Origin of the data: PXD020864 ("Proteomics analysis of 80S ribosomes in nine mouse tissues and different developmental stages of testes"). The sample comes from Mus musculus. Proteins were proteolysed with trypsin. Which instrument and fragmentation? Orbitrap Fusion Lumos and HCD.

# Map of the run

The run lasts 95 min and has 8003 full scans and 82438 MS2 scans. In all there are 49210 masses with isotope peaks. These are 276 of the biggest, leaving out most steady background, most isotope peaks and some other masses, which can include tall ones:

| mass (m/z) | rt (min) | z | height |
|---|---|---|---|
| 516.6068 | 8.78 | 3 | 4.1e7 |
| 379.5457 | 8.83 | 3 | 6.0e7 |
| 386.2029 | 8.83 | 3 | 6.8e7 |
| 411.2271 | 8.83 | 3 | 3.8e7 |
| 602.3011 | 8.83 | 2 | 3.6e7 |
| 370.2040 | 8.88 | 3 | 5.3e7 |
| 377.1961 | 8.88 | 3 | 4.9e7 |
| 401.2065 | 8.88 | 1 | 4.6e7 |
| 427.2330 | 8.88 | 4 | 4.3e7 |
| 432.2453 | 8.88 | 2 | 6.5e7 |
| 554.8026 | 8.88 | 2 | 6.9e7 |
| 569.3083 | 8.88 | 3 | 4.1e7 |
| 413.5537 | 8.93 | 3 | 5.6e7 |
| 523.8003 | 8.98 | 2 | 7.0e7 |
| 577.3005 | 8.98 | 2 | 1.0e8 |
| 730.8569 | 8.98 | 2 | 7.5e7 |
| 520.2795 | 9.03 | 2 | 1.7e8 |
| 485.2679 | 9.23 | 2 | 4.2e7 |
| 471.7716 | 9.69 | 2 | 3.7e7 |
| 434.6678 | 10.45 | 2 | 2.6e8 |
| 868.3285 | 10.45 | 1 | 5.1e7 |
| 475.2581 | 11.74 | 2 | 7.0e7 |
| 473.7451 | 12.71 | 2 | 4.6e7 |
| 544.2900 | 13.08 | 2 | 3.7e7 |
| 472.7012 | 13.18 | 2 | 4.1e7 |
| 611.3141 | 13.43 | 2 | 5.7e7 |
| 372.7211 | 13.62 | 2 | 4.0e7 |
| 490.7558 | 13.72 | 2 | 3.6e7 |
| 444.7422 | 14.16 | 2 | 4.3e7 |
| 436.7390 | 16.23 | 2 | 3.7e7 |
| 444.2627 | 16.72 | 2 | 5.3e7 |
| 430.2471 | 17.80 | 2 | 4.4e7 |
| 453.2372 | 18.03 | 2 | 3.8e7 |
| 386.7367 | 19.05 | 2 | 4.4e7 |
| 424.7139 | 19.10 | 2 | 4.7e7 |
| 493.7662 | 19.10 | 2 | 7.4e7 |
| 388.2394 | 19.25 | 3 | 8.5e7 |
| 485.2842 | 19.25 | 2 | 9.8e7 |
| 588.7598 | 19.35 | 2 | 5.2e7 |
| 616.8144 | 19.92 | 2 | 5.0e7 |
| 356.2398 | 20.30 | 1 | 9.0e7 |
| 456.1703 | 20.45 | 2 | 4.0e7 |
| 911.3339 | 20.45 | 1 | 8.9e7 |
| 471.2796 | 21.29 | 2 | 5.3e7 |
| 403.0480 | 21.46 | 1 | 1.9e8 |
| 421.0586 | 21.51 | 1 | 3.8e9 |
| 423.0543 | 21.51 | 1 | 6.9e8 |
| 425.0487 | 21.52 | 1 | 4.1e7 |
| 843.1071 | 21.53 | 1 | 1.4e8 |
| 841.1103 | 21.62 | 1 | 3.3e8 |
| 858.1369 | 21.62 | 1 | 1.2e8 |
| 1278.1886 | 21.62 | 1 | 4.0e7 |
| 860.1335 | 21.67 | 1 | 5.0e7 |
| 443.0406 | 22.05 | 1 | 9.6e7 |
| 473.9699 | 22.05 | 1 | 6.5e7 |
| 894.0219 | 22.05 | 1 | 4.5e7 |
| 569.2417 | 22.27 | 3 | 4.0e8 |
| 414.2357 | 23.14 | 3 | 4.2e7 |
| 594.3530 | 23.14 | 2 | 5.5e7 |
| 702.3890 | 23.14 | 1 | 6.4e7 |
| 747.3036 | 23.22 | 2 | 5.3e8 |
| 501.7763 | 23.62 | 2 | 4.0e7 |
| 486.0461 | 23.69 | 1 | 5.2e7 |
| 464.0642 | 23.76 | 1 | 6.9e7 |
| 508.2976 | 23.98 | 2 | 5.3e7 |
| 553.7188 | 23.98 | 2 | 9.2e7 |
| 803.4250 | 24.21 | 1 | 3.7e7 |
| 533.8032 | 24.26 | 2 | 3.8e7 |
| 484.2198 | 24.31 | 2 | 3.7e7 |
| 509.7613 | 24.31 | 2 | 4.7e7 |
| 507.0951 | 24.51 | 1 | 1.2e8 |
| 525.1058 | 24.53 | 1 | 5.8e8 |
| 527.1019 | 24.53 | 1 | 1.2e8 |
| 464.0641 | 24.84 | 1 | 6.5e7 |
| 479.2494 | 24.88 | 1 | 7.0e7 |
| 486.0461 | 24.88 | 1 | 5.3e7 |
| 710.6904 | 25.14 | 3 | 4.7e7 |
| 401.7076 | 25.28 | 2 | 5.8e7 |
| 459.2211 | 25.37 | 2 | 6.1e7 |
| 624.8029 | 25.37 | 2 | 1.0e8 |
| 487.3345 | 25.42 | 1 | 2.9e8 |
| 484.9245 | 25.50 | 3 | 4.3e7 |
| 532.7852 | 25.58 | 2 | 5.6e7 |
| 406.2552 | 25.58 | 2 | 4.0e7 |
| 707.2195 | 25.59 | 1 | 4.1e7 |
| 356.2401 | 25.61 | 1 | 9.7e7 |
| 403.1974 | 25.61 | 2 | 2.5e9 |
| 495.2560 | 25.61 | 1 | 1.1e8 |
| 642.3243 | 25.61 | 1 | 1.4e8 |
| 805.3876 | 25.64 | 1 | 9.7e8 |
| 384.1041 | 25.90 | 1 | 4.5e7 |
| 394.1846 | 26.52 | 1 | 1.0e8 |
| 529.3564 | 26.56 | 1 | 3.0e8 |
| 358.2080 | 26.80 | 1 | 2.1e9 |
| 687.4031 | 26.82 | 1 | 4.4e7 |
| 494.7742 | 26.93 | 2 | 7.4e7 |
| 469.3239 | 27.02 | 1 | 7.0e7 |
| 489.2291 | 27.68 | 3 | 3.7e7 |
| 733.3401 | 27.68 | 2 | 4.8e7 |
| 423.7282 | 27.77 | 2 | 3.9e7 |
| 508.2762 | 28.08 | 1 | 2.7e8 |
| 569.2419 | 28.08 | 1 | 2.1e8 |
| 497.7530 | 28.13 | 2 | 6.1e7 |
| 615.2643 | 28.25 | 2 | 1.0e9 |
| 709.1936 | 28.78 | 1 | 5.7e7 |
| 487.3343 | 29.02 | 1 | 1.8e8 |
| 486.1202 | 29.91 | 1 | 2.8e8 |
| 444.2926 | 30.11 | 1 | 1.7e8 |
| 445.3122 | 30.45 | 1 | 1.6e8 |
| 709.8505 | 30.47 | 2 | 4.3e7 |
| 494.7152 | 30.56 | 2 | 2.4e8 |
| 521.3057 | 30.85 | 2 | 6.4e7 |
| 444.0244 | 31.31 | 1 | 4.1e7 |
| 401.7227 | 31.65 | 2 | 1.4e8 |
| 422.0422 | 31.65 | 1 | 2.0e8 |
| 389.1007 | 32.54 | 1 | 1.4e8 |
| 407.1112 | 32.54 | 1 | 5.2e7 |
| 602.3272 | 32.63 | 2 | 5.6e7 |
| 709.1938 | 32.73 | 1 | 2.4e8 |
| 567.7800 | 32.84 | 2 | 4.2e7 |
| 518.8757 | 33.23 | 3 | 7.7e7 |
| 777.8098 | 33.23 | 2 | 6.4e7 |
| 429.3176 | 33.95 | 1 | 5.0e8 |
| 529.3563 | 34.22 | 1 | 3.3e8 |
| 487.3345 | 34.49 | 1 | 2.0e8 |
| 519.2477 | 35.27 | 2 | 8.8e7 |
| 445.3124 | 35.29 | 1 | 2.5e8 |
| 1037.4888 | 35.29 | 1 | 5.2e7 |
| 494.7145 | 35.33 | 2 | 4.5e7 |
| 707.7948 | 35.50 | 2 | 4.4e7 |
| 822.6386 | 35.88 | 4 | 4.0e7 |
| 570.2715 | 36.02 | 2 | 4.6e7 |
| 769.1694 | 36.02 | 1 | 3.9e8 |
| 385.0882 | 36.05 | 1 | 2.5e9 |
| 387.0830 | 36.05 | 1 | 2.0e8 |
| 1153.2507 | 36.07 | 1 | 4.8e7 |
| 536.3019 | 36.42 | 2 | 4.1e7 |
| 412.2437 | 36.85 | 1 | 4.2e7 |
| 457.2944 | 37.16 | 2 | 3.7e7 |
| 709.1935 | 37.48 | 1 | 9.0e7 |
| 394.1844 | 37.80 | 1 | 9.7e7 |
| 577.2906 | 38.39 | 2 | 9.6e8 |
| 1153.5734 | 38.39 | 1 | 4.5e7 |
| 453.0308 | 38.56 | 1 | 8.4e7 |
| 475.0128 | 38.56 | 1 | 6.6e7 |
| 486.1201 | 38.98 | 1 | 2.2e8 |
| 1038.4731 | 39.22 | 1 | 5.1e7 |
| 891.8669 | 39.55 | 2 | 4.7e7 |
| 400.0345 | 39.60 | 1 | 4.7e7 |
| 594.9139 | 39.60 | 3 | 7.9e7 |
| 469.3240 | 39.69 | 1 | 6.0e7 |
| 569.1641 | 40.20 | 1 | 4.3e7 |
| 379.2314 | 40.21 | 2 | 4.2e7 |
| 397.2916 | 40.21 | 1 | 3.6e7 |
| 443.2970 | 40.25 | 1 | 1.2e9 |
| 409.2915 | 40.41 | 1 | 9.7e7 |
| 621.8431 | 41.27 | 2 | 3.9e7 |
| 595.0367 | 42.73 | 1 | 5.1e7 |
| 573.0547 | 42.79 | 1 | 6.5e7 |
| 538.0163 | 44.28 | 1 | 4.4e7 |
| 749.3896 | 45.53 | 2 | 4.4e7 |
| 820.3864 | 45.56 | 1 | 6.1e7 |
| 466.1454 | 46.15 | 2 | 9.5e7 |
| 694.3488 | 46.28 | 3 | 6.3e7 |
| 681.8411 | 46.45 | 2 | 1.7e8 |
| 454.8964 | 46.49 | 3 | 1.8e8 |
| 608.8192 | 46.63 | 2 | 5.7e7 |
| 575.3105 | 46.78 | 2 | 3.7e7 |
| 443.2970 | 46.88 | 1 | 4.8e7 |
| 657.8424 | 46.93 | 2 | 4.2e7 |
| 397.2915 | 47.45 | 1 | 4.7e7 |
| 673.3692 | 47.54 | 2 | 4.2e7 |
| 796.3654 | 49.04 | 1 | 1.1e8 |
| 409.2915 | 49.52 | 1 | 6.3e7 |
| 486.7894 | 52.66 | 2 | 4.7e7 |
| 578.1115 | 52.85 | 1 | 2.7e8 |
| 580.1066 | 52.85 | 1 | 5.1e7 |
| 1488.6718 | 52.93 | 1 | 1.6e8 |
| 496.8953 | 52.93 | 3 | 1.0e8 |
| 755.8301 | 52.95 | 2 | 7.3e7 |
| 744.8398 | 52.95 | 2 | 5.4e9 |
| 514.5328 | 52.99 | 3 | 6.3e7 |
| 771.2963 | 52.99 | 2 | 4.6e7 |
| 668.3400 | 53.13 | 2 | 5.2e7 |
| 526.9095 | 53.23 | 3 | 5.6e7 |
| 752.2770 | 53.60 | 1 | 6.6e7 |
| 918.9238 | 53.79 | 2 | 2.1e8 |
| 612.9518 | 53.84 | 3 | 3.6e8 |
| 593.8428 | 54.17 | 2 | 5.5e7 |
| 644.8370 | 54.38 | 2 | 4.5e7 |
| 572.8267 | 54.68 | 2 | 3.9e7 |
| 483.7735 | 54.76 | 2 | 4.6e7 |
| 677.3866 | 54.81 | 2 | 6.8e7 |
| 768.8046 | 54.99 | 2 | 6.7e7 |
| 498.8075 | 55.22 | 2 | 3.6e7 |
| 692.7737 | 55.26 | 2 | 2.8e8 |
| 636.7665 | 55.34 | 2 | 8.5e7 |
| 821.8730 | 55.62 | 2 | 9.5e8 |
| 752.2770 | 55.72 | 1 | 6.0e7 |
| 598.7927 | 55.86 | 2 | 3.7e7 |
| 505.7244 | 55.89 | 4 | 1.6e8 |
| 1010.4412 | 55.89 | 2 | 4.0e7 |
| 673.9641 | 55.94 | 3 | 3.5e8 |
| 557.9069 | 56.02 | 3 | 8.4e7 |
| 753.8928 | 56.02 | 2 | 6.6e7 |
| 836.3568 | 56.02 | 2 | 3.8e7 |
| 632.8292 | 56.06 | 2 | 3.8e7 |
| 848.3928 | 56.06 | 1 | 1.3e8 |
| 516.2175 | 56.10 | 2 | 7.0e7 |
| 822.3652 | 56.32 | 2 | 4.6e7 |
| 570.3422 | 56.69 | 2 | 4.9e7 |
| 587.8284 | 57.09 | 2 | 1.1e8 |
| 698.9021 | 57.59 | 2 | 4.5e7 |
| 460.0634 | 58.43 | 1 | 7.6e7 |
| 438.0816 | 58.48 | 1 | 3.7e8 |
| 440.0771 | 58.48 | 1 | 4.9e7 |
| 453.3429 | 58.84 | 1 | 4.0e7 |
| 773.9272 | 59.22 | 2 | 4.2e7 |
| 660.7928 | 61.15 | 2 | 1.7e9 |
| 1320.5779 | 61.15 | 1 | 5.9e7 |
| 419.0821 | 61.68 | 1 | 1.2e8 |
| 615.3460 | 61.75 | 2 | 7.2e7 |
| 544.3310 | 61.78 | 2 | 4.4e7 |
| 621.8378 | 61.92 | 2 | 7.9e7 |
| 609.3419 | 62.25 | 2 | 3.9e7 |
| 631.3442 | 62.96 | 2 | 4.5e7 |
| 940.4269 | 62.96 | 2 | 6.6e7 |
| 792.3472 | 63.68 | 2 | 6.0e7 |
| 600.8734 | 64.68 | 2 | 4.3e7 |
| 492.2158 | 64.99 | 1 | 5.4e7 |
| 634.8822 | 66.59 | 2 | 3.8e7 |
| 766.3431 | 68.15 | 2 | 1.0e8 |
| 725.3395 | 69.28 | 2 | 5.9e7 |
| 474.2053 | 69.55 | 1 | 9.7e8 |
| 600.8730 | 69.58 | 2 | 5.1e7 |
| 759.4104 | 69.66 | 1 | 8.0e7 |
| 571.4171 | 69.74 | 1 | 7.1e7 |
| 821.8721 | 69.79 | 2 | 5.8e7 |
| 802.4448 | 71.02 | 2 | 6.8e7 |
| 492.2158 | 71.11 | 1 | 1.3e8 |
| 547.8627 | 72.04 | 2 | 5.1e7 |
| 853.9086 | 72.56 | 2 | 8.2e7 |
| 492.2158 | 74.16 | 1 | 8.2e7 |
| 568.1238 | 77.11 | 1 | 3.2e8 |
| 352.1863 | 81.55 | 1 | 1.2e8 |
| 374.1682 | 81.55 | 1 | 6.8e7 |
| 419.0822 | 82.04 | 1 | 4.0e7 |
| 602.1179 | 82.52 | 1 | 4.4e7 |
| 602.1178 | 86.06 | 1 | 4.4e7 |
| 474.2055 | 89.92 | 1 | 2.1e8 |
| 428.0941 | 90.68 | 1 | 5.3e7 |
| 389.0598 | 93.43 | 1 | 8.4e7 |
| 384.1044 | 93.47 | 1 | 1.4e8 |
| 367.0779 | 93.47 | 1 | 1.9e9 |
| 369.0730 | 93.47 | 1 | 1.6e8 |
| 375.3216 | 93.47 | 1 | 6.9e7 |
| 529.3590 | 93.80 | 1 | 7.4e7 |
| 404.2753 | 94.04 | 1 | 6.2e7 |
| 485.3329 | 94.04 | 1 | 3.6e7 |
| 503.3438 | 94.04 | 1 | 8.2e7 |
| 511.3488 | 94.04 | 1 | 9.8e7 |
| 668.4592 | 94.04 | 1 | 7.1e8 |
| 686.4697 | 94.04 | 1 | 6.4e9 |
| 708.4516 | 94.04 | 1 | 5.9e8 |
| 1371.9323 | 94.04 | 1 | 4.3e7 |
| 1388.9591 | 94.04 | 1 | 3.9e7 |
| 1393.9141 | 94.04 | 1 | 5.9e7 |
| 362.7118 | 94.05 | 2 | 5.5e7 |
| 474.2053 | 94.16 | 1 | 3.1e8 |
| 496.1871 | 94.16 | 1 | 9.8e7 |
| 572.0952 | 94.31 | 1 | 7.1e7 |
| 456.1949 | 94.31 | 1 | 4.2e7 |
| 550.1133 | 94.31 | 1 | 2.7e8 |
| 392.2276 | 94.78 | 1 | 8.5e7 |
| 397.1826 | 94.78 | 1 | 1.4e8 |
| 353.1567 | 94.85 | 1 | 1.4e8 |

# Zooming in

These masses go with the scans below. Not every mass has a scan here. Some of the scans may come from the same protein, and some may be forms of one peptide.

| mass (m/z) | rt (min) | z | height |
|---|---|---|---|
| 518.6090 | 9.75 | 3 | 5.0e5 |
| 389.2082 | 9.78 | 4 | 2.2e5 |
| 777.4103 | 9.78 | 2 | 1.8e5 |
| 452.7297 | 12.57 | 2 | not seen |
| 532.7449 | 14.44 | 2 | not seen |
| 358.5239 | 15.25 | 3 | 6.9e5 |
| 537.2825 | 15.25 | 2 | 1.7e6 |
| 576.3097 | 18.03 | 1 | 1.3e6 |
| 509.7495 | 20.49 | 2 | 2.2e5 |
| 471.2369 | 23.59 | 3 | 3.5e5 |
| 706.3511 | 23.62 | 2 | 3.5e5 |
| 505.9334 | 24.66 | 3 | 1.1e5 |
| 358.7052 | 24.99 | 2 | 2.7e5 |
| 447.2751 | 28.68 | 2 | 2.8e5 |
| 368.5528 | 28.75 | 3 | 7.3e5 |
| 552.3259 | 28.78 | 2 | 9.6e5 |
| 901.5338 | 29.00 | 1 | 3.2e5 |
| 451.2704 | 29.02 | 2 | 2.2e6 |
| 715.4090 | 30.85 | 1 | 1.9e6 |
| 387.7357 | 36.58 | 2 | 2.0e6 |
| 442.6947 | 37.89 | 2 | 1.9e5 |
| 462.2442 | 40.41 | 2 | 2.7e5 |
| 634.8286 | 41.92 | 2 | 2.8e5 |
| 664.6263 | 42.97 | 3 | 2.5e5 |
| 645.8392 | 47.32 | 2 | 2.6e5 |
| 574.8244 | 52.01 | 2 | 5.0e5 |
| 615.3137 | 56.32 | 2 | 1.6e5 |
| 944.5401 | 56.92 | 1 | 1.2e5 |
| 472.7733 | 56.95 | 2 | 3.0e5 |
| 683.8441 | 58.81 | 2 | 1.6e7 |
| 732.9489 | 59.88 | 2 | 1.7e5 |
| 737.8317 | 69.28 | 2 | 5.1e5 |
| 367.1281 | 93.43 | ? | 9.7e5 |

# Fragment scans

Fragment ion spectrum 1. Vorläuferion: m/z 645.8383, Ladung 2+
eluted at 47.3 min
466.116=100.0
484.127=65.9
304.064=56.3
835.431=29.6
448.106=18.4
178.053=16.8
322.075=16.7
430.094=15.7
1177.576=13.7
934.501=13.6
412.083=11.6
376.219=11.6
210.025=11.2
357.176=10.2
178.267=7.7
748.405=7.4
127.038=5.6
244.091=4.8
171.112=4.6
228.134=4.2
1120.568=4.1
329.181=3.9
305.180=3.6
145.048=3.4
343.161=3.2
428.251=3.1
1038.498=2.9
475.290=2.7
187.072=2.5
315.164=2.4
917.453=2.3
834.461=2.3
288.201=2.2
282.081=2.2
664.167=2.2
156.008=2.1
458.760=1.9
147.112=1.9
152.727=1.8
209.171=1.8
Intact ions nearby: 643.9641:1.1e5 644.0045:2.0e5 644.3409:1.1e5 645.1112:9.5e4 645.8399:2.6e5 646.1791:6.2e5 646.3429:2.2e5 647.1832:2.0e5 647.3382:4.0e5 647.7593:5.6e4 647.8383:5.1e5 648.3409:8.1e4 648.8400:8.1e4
Match: LGGEVSC[Carbamidomethyl]LVAGTK
Estimated confidence: very high
From: Electron transfer flavoprotein subunit alpha, mitochondrial (Etfa, Q99LC5)
Peaks accounted for: y1 at 147.112 | b2 at 171.112 | b3 at 228.134 | internal GGE at 244.091 | y3 at 305.180 | a4 at 329.181 | internal GGEV at 343.161 | b4 at 357.176 | y4 at 376.219 | y5 at 475.290 | y7 at 748.405 | y8 at 835.431 | y9 at 934.501 | y11 at 1120.568 | y12 at 1177.576

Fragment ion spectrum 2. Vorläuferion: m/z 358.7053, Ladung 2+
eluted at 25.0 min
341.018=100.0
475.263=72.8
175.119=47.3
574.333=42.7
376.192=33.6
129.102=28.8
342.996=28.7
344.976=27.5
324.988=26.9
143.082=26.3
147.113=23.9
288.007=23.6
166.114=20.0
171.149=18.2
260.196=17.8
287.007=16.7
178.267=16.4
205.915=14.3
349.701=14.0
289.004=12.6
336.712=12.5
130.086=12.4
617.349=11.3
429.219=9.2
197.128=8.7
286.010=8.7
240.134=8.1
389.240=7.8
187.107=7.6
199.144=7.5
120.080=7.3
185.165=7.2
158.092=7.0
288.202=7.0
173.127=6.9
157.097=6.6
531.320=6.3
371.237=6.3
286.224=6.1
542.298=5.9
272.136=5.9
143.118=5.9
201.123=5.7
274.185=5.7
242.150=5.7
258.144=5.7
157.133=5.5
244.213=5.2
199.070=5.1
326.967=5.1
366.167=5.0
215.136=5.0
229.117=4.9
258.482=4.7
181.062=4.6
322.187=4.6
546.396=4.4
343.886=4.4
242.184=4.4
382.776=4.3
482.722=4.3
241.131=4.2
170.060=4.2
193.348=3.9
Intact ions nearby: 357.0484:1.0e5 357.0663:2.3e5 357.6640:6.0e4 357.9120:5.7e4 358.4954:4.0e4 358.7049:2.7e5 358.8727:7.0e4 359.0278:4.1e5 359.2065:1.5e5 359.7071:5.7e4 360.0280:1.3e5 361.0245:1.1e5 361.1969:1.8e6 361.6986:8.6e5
Match: [Carbamyl]-VVVSGGR
Estimated confidence: high
From: Electron transfer flavoprotein subunit alpha, mitochondrial (Etfa, Q99LC5)
Peaks accounted for: b1 at 143.082 | y1-NH3 at 158.092 | y1 at 175.119 | b2 at 242.150 | y3-NH3 at 272.136 | precursor-H2O^2 at 349.701 | y4 at 376.192 | y5 at 475.263 | b6 at 542.298 | y6 at 574.333

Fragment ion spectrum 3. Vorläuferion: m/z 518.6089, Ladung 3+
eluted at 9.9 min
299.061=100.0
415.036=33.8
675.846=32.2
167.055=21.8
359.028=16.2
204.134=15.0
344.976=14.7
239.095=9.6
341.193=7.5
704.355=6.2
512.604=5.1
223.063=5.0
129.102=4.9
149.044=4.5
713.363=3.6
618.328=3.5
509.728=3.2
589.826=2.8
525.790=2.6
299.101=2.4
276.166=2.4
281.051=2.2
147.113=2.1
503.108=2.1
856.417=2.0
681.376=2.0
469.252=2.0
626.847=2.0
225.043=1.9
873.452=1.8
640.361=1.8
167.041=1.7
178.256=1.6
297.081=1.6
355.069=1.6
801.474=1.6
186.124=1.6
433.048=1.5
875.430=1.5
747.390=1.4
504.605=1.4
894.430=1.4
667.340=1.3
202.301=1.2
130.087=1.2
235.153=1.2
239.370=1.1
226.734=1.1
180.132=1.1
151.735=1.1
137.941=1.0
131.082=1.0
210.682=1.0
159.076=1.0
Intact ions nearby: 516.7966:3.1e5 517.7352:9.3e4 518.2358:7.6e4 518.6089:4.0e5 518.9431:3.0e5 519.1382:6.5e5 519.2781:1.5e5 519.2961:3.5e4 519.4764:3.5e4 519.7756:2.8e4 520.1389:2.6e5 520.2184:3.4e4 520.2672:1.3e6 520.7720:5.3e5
Match: VGRRPDQQLQGDGK
Estimated confidence: very high
From: SERPINE1 mRNA-binding protein 1 (Serbp1, Q9CY58)
Peaks accounted for: a2 at 129.102 | y1-NH3 at 130.087 | y1 at 147.113 | y2-H2O at 186.124 | y2 at 204.134 | b4^2 at 235.153 | b6^2 at 341.193 | b8^2 at 469.252 | precursor-H2O^3 at 512.604 | b9^2 at 525.790 | b10^2 at 589.826 | b11^2 at 618.328 | b12-NH3^2 at 667.340 | b12^2 at 675.846 | b6 at 681.376 | b13^2 at 704.355 | y8-NH3 at 856.417 | y8 at 873.452

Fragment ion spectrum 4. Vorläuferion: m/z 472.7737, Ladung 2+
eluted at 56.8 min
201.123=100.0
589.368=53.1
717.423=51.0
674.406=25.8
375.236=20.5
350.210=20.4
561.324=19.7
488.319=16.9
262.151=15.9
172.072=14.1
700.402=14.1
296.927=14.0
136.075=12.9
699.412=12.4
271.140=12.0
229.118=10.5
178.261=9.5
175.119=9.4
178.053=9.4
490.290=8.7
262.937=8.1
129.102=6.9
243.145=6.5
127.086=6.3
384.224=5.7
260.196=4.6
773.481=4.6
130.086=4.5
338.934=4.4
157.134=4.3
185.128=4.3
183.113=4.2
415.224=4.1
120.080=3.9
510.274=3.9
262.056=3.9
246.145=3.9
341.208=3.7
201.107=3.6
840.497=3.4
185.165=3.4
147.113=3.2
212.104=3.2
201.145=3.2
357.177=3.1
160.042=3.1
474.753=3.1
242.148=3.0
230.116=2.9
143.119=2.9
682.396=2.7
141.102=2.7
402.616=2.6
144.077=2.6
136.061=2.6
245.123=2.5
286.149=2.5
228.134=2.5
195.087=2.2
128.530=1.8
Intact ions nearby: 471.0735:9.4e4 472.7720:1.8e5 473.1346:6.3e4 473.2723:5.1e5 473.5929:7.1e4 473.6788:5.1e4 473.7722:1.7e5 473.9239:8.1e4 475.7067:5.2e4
Match: [Carbamyl]-GAVIATELK
Estimated confidence: high
From: Eukaryotic translation initiation factor 3 subunit D (Eif3d, O70194)
Peaks accounted for: y1-H2O at 129.102 | y1-NH3 at 130.086 | a2 at 144.077 | y1 at 147.113 | b2 at 172.072 | a3 at 243.145 | y2 at 260.196 | b3 at 271.140 | b4 at 384.224 | y4 at 490.290 | y5 at 561.324 | y6 at 674.406 | y7 at 773.481

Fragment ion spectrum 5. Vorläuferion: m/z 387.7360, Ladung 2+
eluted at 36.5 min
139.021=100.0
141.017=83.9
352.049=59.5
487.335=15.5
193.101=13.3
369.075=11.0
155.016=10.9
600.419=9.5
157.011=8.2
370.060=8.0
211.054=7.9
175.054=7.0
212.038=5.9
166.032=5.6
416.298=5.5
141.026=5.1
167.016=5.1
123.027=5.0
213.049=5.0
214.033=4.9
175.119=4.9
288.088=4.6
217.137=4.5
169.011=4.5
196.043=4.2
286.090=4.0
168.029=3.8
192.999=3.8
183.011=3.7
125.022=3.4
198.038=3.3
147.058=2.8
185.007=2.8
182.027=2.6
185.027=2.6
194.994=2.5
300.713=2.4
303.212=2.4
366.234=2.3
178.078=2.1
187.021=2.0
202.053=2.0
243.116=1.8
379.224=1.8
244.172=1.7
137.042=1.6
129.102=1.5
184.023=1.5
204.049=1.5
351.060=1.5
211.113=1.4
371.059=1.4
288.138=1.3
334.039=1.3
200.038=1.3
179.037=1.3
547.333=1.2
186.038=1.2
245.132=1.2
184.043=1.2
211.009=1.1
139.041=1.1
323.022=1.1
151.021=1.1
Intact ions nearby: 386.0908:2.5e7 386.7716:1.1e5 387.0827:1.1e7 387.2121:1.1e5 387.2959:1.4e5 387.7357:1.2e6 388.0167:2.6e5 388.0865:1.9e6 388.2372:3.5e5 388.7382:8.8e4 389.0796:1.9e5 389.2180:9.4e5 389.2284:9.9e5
Match: no confident match

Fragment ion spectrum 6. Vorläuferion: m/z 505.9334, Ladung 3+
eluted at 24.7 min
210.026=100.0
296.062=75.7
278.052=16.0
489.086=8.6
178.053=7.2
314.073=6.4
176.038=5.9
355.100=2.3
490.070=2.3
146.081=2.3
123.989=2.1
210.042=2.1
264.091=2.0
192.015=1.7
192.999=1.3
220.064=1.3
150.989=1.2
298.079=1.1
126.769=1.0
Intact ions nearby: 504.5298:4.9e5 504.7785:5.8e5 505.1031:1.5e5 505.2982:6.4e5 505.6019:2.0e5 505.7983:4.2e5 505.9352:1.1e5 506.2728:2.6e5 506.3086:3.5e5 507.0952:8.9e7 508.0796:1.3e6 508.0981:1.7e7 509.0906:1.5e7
Match: QVLEIQREDTQR as its M+1 isotope
Estimated confidence: low
From: Lipase maturation factor 1 (Lmf1, Q3U3R4), if the peptide is right
Peaks accounted for: none made

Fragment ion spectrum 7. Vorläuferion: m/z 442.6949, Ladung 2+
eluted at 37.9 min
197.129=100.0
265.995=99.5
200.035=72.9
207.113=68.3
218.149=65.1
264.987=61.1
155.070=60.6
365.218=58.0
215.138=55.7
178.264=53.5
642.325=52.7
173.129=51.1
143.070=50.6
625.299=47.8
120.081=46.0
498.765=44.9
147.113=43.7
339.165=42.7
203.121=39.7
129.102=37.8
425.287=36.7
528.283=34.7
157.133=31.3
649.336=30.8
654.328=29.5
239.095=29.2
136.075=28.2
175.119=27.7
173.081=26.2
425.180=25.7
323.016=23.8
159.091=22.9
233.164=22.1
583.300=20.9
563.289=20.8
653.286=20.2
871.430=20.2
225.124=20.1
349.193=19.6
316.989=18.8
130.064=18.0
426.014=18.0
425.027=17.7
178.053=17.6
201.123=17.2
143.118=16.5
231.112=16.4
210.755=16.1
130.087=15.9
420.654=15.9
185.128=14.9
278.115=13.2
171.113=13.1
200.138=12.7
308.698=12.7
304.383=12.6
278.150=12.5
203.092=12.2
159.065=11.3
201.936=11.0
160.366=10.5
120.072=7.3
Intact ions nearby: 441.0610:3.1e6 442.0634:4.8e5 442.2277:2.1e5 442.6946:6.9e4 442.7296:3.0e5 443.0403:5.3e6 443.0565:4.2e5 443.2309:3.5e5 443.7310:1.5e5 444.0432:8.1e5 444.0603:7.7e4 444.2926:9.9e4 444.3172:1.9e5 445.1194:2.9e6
Match: unknown

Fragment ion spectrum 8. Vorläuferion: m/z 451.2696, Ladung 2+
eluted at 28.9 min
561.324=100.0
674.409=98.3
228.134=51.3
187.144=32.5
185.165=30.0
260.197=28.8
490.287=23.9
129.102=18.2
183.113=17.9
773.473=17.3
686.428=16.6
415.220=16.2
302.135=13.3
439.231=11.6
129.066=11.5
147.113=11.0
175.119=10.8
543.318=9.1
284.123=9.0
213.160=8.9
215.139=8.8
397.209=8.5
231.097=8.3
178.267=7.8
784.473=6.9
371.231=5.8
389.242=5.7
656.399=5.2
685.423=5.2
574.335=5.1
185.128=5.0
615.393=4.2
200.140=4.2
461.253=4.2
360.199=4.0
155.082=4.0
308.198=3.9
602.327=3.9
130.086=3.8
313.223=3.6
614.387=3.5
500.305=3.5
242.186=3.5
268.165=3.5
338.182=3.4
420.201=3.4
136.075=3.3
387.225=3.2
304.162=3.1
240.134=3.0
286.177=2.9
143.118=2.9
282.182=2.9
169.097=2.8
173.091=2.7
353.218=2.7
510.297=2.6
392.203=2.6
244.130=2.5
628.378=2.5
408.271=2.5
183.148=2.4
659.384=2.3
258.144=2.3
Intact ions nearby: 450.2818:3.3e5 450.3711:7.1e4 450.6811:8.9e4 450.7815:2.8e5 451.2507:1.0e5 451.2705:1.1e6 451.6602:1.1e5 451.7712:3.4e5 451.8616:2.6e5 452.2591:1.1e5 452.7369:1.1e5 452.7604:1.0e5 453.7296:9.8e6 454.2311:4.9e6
Compared with scan 4, this peptide measures about 43.01 Da lighter. Recurring here: that scan's y1, y2, y4, y5, y6 and y7. Moved by the same mass: scan 4's b2 to 129.066, b3 to 228.134.
Match: GAVIATELK
Estimated confidence: very high
From: Eukaryotic translation initiation factor 3 subunit D (Eif3d, O70194)
Peaks accounted for: b2 at 129.066 | y1-H2O at 129.102 | y1-NH3 at 130.086 | y1 at 147.113 | internal AT-H2O at 155.082 | internal AT at 173.091 | internal IA at 185.128 | internal VI-CO at 185.165 | a3 at 200.140 | internal VI at 213.160 | b3 at 228.134 | internal TE at 231.097 | y2-H2O at 242.186 | y2 at 260.197 | internal IAT-H2O at 268.165 | internal ATE-H2O at 284.123 | internal IAT at 286.177 | internal ATE at 302.135 | y3-H2O at 371.231 | y3 at 389.242 | internal IATE at 415.220 | y4 at 490.287 | y5-H2O at 543.318 | y5 at 561.324 | y6-H2O at 656.399 | y6 at 674.409 | y7 at 773.473

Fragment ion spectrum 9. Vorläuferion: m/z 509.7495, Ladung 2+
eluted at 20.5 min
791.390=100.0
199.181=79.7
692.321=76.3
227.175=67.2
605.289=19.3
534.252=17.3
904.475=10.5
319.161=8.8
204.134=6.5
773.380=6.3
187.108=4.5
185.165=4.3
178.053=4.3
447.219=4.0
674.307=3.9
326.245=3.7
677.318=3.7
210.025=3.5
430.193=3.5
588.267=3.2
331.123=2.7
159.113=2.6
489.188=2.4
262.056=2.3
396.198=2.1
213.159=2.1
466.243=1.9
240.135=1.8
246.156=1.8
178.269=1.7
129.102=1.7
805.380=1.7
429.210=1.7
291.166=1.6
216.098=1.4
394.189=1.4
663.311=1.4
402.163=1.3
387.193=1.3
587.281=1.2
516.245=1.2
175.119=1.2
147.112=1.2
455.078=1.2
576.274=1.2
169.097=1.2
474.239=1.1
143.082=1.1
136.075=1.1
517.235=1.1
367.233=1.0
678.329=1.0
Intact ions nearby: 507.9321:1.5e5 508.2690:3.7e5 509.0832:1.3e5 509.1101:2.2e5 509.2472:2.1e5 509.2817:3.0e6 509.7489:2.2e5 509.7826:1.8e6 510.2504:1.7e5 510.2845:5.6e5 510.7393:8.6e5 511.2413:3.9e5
Match: GTSEAAGAQAR
Estimated confidence: low
From: Cap-specific mRNA (nucleoside-2'-O-)-methyltransferase 1 (mKIAA0646, Q6A027), if the peptide is right
Peaks accounted for: y1 at 175.119 | y2 at 246.156 | y8^2 at 387.193 | b6 at 517.235 | y8 at 773.380

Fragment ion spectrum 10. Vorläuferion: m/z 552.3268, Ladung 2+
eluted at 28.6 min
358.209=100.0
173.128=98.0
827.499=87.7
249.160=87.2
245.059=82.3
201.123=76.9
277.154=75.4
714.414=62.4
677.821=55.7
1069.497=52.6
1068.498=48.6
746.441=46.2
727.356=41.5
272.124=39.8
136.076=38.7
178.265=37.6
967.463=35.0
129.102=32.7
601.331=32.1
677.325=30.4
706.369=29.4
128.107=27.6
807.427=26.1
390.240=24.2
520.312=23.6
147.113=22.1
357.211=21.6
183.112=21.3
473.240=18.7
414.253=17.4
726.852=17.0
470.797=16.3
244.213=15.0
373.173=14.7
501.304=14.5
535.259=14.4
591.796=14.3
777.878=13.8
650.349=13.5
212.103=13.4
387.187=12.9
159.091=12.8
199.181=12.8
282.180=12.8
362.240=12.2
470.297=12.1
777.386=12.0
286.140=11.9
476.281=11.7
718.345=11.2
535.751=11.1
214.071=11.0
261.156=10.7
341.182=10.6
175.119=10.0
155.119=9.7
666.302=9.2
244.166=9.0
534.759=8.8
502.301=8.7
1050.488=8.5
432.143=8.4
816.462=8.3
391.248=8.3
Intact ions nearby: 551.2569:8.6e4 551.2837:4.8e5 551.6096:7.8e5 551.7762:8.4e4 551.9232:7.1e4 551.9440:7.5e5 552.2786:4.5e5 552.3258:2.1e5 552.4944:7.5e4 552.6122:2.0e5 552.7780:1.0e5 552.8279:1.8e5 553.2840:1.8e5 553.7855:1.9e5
Match: YLILKDPNK
Estimated confidence: very high
From: Eukaryotic translation initiation factor 3 subunit D (Eif3d, O70194)
Peaks accounted for: y1-H2O at 129.102 | immonium Y at 136.076 | y1 at 147.113 | a2 at 249.160 | y2 at 261.156 | b2 at 277.154 | y3-NH3 at 341.182 | y3 at 358.209 | a3 at 362.240 | b3 at 390.240 | y7^2 at 414.253 | internal ILKD at 470.297 | y8^2 at 470.797 | y4 at 473.240 | y5 at 601.331 | y6 at 714.414 | b6 at 746.441 | y7 at 827.499
Probable second peptide in the scan: VTVGDITC[Carbamidomethyl]TGEGTSKK, 3+, precursor 551.61. Ions: b2 at 201.123 | b4 at 357.211 | y5 at 520.312 | y7 at 706.369 | y8 at 807.427 | y10 at 1068.498

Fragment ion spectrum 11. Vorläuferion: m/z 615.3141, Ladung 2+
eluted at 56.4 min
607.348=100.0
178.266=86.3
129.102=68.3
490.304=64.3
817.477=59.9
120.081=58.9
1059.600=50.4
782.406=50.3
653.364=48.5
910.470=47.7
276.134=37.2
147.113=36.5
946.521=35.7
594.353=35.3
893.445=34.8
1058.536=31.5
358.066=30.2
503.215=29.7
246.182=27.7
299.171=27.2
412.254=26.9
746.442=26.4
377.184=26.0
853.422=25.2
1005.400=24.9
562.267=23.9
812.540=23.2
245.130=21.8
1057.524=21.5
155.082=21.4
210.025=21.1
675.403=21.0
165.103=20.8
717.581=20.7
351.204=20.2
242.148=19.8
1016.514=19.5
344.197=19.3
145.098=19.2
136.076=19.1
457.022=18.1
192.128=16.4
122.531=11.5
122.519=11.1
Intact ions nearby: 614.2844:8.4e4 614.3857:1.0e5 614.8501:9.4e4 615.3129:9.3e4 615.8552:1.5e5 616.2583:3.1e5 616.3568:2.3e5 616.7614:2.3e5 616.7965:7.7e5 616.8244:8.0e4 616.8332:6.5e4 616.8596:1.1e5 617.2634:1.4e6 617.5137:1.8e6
Match: ATFQEYPFVK
Estimated confidence: very high
From: Meiosis-specific coiled-coil domain-containing protein MEIOC (Meioc, A2AG06)
Peaks accounted for: immonium F at 120.081 | y1-H2O at 129.102 | immonium Y at 136.076 | a2 at 145.098 | y1 at 147.113 | b2-H2O at 155.082 | y2 at 246.182 | internal PFV at 344.197 | internal TFQ at 377.184 | y4 at 490.304 | y5 at 653.364 | y6 at 782.406 | y7-NH3 at 893.445 | y7 at 910.470 | y8 at 1057.524

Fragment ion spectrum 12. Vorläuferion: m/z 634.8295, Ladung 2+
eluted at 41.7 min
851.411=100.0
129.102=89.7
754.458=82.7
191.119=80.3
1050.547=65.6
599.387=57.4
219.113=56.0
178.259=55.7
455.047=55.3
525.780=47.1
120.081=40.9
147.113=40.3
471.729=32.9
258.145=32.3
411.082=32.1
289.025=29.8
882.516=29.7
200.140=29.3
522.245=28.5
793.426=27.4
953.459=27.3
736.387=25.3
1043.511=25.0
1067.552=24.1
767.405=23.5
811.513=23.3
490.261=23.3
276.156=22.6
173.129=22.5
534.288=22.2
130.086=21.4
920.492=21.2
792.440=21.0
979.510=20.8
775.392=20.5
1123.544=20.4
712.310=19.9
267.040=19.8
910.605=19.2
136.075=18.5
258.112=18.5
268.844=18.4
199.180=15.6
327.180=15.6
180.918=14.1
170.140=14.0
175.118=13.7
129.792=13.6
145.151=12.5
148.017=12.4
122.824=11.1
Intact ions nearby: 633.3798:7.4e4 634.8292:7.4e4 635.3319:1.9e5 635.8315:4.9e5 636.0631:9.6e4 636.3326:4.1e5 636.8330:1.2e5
Match: AFAKDFLAEEK
Estimated confidence: very high
From: Retinol dehydrogenase 11 (Rdh11, Q9QYF1)
Peaks accounted for: immonium F at 120.081 | y1-H2O at 129.102 | y1-NH3 at 130.086 | y1 at 147.113 | a2 at 191.119 | b2 at 219.113 | y2-H2O at 258.145 | y2 at 276.156 | y8^2 at 490.261 | y9^2 at 525.780 | y6 at 736.387 | b7 at 793.426 | y7 at 851.411 | y8 at 979.510 | y9 at 1050.547

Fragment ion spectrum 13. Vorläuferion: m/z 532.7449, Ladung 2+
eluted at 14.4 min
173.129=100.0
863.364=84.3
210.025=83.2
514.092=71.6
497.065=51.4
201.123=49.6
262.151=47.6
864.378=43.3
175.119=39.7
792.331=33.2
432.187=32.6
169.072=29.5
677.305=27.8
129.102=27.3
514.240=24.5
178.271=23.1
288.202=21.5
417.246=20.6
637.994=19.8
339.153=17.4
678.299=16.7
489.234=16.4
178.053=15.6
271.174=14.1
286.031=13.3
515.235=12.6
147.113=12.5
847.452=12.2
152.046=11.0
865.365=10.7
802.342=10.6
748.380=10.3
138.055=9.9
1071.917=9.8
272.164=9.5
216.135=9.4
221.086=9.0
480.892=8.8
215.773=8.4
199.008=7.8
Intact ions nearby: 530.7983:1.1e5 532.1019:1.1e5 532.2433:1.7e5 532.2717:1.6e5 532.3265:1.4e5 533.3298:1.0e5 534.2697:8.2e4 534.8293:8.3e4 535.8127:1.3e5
Match: SLADYHDSR as its M+1 isotope
Estimated confidence: very high
From: Septin-14 (Septin14, Q9DA97)
Peaks accounted for: a2 at 173.129 | y1 at 175.119 | b2 at 201.123 | y2 at 262.151 | b3 at 272.164 | y5^2 at 339.153 | y7^2 at 432.187 | y4 at 514.240 | y5 at 677.305 | y6 at 792.331 | b7 at 802.342 | y7 at 863.364

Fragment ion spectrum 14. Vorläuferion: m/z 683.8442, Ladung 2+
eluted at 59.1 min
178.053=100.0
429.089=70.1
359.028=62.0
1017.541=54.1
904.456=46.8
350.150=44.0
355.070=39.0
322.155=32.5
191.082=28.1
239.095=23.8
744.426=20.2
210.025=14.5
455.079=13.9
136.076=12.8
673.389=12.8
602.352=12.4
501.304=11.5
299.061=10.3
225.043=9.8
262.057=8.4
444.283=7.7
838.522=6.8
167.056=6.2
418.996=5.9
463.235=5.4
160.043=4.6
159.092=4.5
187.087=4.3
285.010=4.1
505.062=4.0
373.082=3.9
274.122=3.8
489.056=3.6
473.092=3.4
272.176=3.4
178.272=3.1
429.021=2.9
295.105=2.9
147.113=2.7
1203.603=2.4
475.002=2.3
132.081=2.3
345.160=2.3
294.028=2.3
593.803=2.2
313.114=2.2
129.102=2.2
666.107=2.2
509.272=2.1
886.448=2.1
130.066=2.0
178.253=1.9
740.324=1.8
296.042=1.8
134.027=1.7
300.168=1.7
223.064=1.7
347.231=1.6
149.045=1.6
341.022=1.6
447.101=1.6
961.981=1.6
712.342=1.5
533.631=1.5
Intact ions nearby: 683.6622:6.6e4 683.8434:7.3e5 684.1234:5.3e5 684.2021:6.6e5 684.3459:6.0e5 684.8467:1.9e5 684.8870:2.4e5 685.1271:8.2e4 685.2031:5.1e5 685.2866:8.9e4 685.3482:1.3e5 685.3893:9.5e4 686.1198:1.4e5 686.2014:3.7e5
Match: YWLC[Carbamidomethyl]AATGPSIK
Estimated confidence: very high
From: Small ribosomal subunit protein RACK1 (Rack1, P68040)
Peaks accounted for: y1-H2O at 129.102 | immonium Y at 136.076 | y1 at 147.113 | immonium W at 159.092 | a2 at 322.155 | internal LC[Carbamidomethyl]A at 345.160 | y3 at 347.231 | b2 at 350.150 | y4 at 444.283 | b3 at 463.235 | y5 at 501.304 | y10^2 at 509.272 | y11-NH3^2 at 593.803 | y6 at 602.352 | y7 at 673.389 | y8 at 744.426 | y9-H2O at 886.448 | y9 at 904.456 | y10 at 1017.541

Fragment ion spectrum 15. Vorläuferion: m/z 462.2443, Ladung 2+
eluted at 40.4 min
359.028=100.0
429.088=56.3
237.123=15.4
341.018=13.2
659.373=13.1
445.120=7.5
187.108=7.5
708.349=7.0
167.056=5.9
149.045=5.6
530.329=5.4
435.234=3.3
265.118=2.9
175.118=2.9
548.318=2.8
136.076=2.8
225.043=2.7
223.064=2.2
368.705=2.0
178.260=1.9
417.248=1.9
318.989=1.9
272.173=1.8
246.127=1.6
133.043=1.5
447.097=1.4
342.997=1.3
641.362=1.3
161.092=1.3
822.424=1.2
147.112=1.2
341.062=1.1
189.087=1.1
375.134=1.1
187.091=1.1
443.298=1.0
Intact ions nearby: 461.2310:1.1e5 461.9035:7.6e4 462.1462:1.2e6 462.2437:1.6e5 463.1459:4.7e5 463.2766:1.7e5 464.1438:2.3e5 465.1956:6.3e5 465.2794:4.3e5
Match: TYELLER
Estimated confidence: high
From: Septin-14 (Septin14, Q9DA97) (or a close relative)
Peaks accounted for: immonium Y at 136.076 | y1 at 175.118 | a2 at 237.123 | b2 at 265.118 | y3 at 417.248 | y4 at 530.329 | y5-H2O at 641.362 | y5 at 659.373 | y6 at 822.424

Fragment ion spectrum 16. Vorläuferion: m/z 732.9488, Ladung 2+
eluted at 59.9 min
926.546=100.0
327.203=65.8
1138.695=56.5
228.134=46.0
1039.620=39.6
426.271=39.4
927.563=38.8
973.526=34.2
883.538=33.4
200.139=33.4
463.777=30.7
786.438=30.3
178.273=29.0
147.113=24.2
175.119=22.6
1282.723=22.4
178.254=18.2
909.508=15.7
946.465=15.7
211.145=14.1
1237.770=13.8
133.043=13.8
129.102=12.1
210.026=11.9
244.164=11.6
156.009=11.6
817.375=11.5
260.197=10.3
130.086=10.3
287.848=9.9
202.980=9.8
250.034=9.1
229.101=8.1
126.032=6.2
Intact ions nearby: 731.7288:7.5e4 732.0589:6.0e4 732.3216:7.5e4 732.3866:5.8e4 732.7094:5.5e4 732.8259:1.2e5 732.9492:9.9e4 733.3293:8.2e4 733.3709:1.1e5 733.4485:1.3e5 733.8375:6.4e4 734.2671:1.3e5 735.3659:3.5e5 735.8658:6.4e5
Match: NLVVIPK[Carbamyl]SVTPVR
Estimated confidence: very low
From: Aldo-keto reductase family 1 member B1 (Akr1b1, P45376), if the peptide is right
Peaks accounted for: y1 at 175.119 | a2 at 200.139 | internal IP at 211.145 | b2 at 228.134 | b3 at 327.203 | b4 at 426.271 | y8^2 at 463.777 | y8-NH3 at 909.508 | y8 at 926.546 | y9 at 1039.620 | y10 at 1138.695 | y11 at 1237.770

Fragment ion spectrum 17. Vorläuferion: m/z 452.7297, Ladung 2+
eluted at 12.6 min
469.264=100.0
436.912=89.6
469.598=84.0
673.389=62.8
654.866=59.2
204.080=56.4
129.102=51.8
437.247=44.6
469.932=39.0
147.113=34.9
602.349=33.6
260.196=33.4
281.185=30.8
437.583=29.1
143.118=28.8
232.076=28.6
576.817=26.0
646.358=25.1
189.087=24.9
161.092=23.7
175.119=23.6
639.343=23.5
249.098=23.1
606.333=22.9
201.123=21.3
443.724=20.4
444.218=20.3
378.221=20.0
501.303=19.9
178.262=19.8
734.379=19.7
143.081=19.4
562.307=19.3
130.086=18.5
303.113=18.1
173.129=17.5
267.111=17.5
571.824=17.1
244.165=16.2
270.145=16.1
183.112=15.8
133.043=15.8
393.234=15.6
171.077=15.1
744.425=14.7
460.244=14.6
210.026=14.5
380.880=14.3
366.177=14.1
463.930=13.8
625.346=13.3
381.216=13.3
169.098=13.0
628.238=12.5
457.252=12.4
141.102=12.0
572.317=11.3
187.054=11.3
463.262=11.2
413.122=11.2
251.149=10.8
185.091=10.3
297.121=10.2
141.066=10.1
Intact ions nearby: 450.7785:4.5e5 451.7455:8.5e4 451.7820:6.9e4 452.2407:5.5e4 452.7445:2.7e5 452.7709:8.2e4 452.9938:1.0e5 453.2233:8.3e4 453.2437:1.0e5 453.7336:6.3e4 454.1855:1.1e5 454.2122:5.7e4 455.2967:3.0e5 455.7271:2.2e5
Against scan 14, this peptide measures about 462.23 Da lighter. Recurring here: that scan's y1, y5, y6, y7 and y8.
Match: C[Carbamidomethyl]AATGPSIK
Estimated confidence: very high
From: Small ribosomal subunit protein RACK1 (Rack1, P68040)
Peaks accounted for: y1-H2O at 129.102 | y1-NH3 at 130.086 | a1 at 133.043 | y1 at 147.113 | a2 at 204.080 | b2 at 232.076 | y2 at 260.196 | b3 at 303.113 | precursor-H2O^2 at 443.724 | precursor-NH3^2 at 444.218 | y5 at 501.303 | y6 at 602.349 | y7 at 673.389 | y8 at 744.425

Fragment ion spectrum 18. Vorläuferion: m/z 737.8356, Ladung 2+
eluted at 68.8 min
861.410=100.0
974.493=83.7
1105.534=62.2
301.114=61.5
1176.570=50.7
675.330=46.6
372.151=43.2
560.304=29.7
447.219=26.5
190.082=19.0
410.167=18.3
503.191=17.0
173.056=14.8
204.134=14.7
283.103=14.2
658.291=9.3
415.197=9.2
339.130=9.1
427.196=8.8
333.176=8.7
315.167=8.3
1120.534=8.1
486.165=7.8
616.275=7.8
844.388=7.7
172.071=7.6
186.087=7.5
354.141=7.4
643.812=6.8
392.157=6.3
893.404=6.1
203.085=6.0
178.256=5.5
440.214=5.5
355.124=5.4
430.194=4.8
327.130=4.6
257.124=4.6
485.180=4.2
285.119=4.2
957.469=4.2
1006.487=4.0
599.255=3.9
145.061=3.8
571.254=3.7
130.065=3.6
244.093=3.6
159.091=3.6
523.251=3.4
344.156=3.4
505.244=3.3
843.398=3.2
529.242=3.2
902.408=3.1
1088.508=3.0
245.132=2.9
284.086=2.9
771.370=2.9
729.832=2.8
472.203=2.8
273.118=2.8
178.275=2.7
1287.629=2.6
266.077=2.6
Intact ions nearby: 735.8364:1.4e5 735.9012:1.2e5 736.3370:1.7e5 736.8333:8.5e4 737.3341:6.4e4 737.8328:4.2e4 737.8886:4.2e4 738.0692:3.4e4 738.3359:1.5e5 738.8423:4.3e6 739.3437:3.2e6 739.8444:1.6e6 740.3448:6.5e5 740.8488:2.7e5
Match: unknown

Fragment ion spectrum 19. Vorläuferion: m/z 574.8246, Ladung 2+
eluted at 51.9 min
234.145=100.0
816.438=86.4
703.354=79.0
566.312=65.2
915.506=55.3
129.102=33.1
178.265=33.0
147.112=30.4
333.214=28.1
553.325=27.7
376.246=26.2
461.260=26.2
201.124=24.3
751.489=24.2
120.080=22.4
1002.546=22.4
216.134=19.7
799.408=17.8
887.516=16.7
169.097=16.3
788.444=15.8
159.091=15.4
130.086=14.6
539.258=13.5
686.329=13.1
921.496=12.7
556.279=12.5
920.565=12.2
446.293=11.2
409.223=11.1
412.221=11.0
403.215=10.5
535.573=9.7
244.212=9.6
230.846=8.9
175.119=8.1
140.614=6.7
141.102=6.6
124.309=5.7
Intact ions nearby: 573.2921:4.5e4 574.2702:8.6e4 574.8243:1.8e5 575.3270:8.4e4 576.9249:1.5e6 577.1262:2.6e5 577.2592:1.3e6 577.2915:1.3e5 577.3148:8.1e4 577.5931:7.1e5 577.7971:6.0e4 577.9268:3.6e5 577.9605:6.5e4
Match: [Carbamyl]-RQDLFIVSK
Estimated confidence: moderate
From: Aldo-keto reductase family 1 member B1 (Akr1b1, P45376), if the peptide is right
Peaks accounted for: immonium F at 120.080 | y1-H2O at 129.102 | y1-NH3 at 130.086 | y1 at 147.112 | y2-H2O at 216.134 | y2 at 234.145 | y3 at 333.214 | y4 at 446.293 | b4-NH3 at 539.258 | b4 at 556.279 | precursor-NH3^2 at 566.312 | b5-NH3 at 686.329 | b5 at 703.354 | a6 at 788.444 | b6-NH3 at 799.408 | b6 at 816.438 | a7 at 887.516 | b7 at 915.506 | b8 at 1002.546

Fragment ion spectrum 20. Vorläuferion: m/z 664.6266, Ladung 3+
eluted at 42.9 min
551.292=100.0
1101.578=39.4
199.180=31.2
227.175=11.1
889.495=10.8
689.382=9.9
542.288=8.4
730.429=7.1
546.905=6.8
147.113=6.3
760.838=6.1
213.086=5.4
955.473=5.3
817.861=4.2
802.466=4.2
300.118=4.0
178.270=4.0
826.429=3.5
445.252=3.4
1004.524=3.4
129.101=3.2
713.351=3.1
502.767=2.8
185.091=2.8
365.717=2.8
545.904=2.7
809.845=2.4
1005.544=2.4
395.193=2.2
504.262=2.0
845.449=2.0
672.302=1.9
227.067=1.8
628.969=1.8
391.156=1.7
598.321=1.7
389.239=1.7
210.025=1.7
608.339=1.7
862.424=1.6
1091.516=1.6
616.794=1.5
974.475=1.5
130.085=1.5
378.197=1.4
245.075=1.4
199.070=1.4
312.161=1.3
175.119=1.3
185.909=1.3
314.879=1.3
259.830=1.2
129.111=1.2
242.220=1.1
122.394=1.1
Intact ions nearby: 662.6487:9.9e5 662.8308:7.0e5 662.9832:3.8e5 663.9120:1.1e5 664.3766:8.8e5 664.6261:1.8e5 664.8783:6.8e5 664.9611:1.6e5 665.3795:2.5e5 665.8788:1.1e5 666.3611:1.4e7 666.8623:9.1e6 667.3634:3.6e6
Match: EDLNC[Carbamidomethyl]QEEEDPMNKLK
Estimated confidence: high
From: Eukaryotic translation initiation factor 3 subunit G (Eif3g, Q9Z1D1)
Peaks accounted for: y1-H2O at 129.101 | y1-NH3 at 130.085 | y1 at 147.113 | b2-H2O at 227.067 | b2 at 245.075 | y6^2 at 365.717 | y10^2 at 616.794 | y6 at 730.429 | y12^2 at 760.838 | y13^2 at 817.861 | y7 at 845.449
Probable second peptide in the scan: LIPDSIGKDIEK, 2+, precursor 664.38. Ions: b2 at 227.175 | y3 at 389.239 | y4 at 504.262 | y6 at 689.382 | y7 at 802.466 | y8 at 889.495 | y9 at 1004.524 | y10 at 1101.578

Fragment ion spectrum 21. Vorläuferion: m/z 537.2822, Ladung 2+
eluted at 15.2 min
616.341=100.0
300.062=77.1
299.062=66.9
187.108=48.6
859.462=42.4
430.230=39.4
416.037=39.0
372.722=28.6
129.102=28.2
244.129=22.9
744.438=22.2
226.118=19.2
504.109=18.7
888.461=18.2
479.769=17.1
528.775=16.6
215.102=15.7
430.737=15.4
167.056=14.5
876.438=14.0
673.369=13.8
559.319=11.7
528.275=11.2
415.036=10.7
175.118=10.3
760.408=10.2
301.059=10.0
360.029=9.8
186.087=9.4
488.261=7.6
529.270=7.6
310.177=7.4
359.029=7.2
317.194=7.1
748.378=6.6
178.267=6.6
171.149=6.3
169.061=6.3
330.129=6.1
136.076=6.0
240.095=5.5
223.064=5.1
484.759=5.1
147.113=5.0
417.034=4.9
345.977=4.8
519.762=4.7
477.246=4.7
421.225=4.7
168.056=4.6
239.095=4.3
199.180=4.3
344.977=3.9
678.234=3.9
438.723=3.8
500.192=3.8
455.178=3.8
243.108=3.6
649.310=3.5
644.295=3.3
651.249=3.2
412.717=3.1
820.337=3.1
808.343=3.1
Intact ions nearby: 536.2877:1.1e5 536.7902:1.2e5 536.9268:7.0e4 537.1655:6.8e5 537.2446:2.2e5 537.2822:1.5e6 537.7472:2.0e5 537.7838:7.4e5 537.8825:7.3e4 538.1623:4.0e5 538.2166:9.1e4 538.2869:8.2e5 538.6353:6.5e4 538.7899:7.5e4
Match: DVDKGELAAR
Estimated confidence: very high
From: Retinol dehydrogenase 11 (Rdh11, Q9QYF1)
Peaks accounted for: y1 at 175.118 | a2 at 187.108 | b2 at 215.102 | internal DK at 244.129 | y3 at 317.194 | b3 at 330.129 | y7^2 at 372.722 | y8-H2O^2 at 421.225 | y9^2 at 479.769 | precursor-H2O^2 at 528.275 | precursor-NH3^2 at 528.775 | y5 at 559.319 | y6 at 616.341 | y7 at 744.438 | y8 at 859.462

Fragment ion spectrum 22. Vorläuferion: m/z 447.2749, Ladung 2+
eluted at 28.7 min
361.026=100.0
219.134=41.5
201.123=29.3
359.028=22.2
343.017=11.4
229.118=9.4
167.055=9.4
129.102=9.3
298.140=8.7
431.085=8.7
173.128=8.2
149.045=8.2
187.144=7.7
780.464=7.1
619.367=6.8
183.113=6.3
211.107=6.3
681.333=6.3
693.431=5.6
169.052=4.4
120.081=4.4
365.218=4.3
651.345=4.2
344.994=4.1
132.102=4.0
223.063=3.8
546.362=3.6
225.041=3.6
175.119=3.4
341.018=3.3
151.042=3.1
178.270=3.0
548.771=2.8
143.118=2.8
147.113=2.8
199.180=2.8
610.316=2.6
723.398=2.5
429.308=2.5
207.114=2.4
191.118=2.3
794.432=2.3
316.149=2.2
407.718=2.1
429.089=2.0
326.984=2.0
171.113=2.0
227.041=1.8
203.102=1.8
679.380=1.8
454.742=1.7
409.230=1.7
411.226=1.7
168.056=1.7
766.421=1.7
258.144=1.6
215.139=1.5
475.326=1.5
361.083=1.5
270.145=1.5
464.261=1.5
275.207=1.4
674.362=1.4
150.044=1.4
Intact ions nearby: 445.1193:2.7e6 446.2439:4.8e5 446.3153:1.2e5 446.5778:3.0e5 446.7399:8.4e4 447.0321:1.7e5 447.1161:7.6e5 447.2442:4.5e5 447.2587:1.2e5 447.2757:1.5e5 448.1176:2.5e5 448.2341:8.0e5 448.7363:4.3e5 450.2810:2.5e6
Match: LSFASLKK
Estimated confidence: very high
From: Complement decay-accelerating factor, GPI-anchored (Cd55, Q61475) (or a close relative)
Peaks accounted for: immonium F at 120.081 | y1-H2O at 129.102 | y1 at 147.113 | a2 at 173.128 | b2-H2O at 183.113 | b2 at 201.123 | y2 at 275.207 | b7-H2O^2 at 365.218 | y4 at 475.326 | y5 at 546.362 | y6 at 693.431 | y7 at 780.464

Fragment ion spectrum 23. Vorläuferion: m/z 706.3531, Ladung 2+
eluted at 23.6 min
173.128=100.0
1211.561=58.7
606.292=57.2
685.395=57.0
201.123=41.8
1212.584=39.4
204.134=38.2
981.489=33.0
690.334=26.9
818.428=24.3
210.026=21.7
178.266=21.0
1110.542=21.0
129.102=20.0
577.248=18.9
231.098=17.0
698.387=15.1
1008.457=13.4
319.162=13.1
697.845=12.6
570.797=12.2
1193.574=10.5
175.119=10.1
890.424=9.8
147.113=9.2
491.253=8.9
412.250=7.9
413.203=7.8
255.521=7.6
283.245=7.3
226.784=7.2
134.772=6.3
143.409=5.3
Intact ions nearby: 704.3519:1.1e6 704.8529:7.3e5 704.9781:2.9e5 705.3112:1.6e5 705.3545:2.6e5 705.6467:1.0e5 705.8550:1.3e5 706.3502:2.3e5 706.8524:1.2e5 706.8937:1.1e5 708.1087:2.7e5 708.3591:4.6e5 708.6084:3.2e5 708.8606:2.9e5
Match: TVTEYKIEEDGK
Estimated confidence: very high
From: Eukaryotic translation initiation factor 3 subunit G (Eif3g, Q9Z1D1)
Peaks accounted for: y1-H2O at 129.102 | y1 at 147.113 | a2 at 173.128 | b2 at 201.123 | y2 at 204.134 | internal TE at 231.098 | y3 at 319.162 | b4-H2O at 413.203 | y8^2 at 491.253 | y5 at 577.248 | y10^2 at 606.292 | y6 at 690.334 | precursor-NH3^2 at 697.845 | y7 at 818.428 | y8 at 981.489 | y9 at 1110.542 | y10-H2O at 1193.574 | y10 at 1211.561

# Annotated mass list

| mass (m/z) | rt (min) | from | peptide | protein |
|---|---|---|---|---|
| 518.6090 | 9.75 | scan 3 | VGRRPDQQLQGDGK | Serbp1 |
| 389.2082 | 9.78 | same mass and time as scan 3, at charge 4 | VGRRPDQQLQGDGK | Serbp1 |
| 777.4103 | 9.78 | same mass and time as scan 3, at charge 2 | VGRRPDQQLQGDGK | Serbp1 |
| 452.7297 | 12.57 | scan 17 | C[Carbamidomethyl]AATGPSIK | Rack1 |
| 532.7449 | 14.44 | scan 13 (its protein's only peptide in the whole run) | SLADYHDSR as its M+1 isotope | Septin14 (rests on one peptide) |
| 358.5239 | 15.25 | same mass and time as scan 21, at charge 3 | DVDKGELAAR | Rdh11 |
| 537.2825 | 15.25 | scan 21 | DVDKGELAAR | Rdh11 |
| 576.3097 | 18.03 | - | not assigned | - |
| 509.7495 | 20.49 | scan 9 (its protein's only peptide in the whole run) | GTSEAAGAQAR (uncertain) | Cap-specific mRNA (nucleoside-2'-O-)-methyltransferase 1 (Q6A027), if the peptide is right (rests on one peptide) |
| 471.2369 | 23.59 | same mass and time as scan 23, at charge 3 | TVTEYKIEEDGK | Eif3g |
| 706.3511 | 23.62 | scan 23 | TVTEYKIEEDGK | Eif3g |
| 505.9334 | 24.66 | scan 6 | QVLEIQREDTQR as its M+1 isotope (only a guess) | Lmf1, if the peptide is right |
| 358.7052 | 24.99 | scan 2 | [Carbamyl]-VVVSGGR | Etfa |
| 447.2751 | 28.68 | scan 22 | LSFASLKK | Cd55 (or a close relative) |
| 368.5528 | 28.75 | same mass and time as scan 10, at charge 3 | YLILKDPNK | Eif3d |
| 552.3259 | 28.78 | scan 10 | YLILKDPNK | Eif3d |
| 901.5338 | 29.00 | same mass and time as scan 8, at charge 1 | GAVIATELK | Eif3d |
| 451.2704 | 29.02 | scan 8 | GAVIATELK | Eif3d |
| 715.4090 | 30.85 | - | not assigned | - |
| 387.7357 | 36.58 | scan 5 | not assigned | - |
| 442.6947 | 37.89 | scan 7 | not assigned | - |
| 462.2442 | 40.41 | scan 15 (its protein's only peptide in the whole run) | TYELLER | Septin14 (or a close relative) (rests on one peptide) |
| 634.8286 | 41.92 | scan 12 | AFAKDFLAEEK | Rdh11 |
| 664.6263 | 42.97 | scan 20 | EDLNC[Carbamidomethyl]QEEEDPMNKLK | Eif3g |
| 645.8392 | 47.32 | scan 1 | LGGEVSC[Carbamidomethyl]LVAGTK | Etfa |
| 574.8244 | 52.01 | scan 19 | [Carbamyl]-RQDLFIVSK (uncertain) | Akr1b1, if the peptide is right |
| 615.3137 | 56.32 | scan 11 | ATFQEYPFVK | Meioc |
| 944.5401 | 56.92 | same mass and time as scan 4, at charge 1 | [Carbamyl]-GAVIATELK | Eif3d |
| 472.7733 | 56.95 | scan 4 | [Carbamyl]-GAVIATELK | Eif3d |
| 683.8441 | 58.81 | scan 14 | YWLC[Carbamidomethyl]AATGPSIK | Rack1 |
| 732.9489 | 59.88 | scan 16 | NLVVIPK[Carbamyl]SVTPVR (only a guess) | Akr1b1, if the peptide is right |
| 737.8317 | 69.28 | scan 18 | not assigned | - |
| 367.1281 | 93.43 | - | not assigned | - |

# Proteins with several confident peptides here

- Scans 1 and 2: 2 peptides of Electron transfer flavoprotein subunit alpha, mitochondrial (Etfa, Q99LC5). These scans cover residues 47-59 and 217-223 of its 333 residues.
- Scans 4, 8 and 10: 2 peptides of Eukaryotic translation initiation factor 3 subunit D (Eif3d, O70194). These scans cover residues 418-426 and 506-514 of its 548 residues.
- Scans 12 and 21: 2 peptides of Retinol dehydrogenase 11 (Rdh11, Q9QYF1). These scans cover residues 71-80 and 106-116 of its 316 residues.
- Scans 13 and 15: 2 peptides of Septin-14 (Septin14, Q9DA97). These scans cover residues 94-100 and 148-156 of its 430 residues. 1 of the peptides could also come from a close relative.
- Scans 14 and 17: 2 peptides of Small ribosomal subunit protein RACK1 (Rack1, P68040). These scans cover residues 246-257 of its 317 residues.
- Scans 20 and 23: 2 peptides of Eukaryotic translation initiation factor 3 subunit G (Eif3g, Q9Z1D1). These scans cover residues 66-77 and 135-150 of its 320 residues.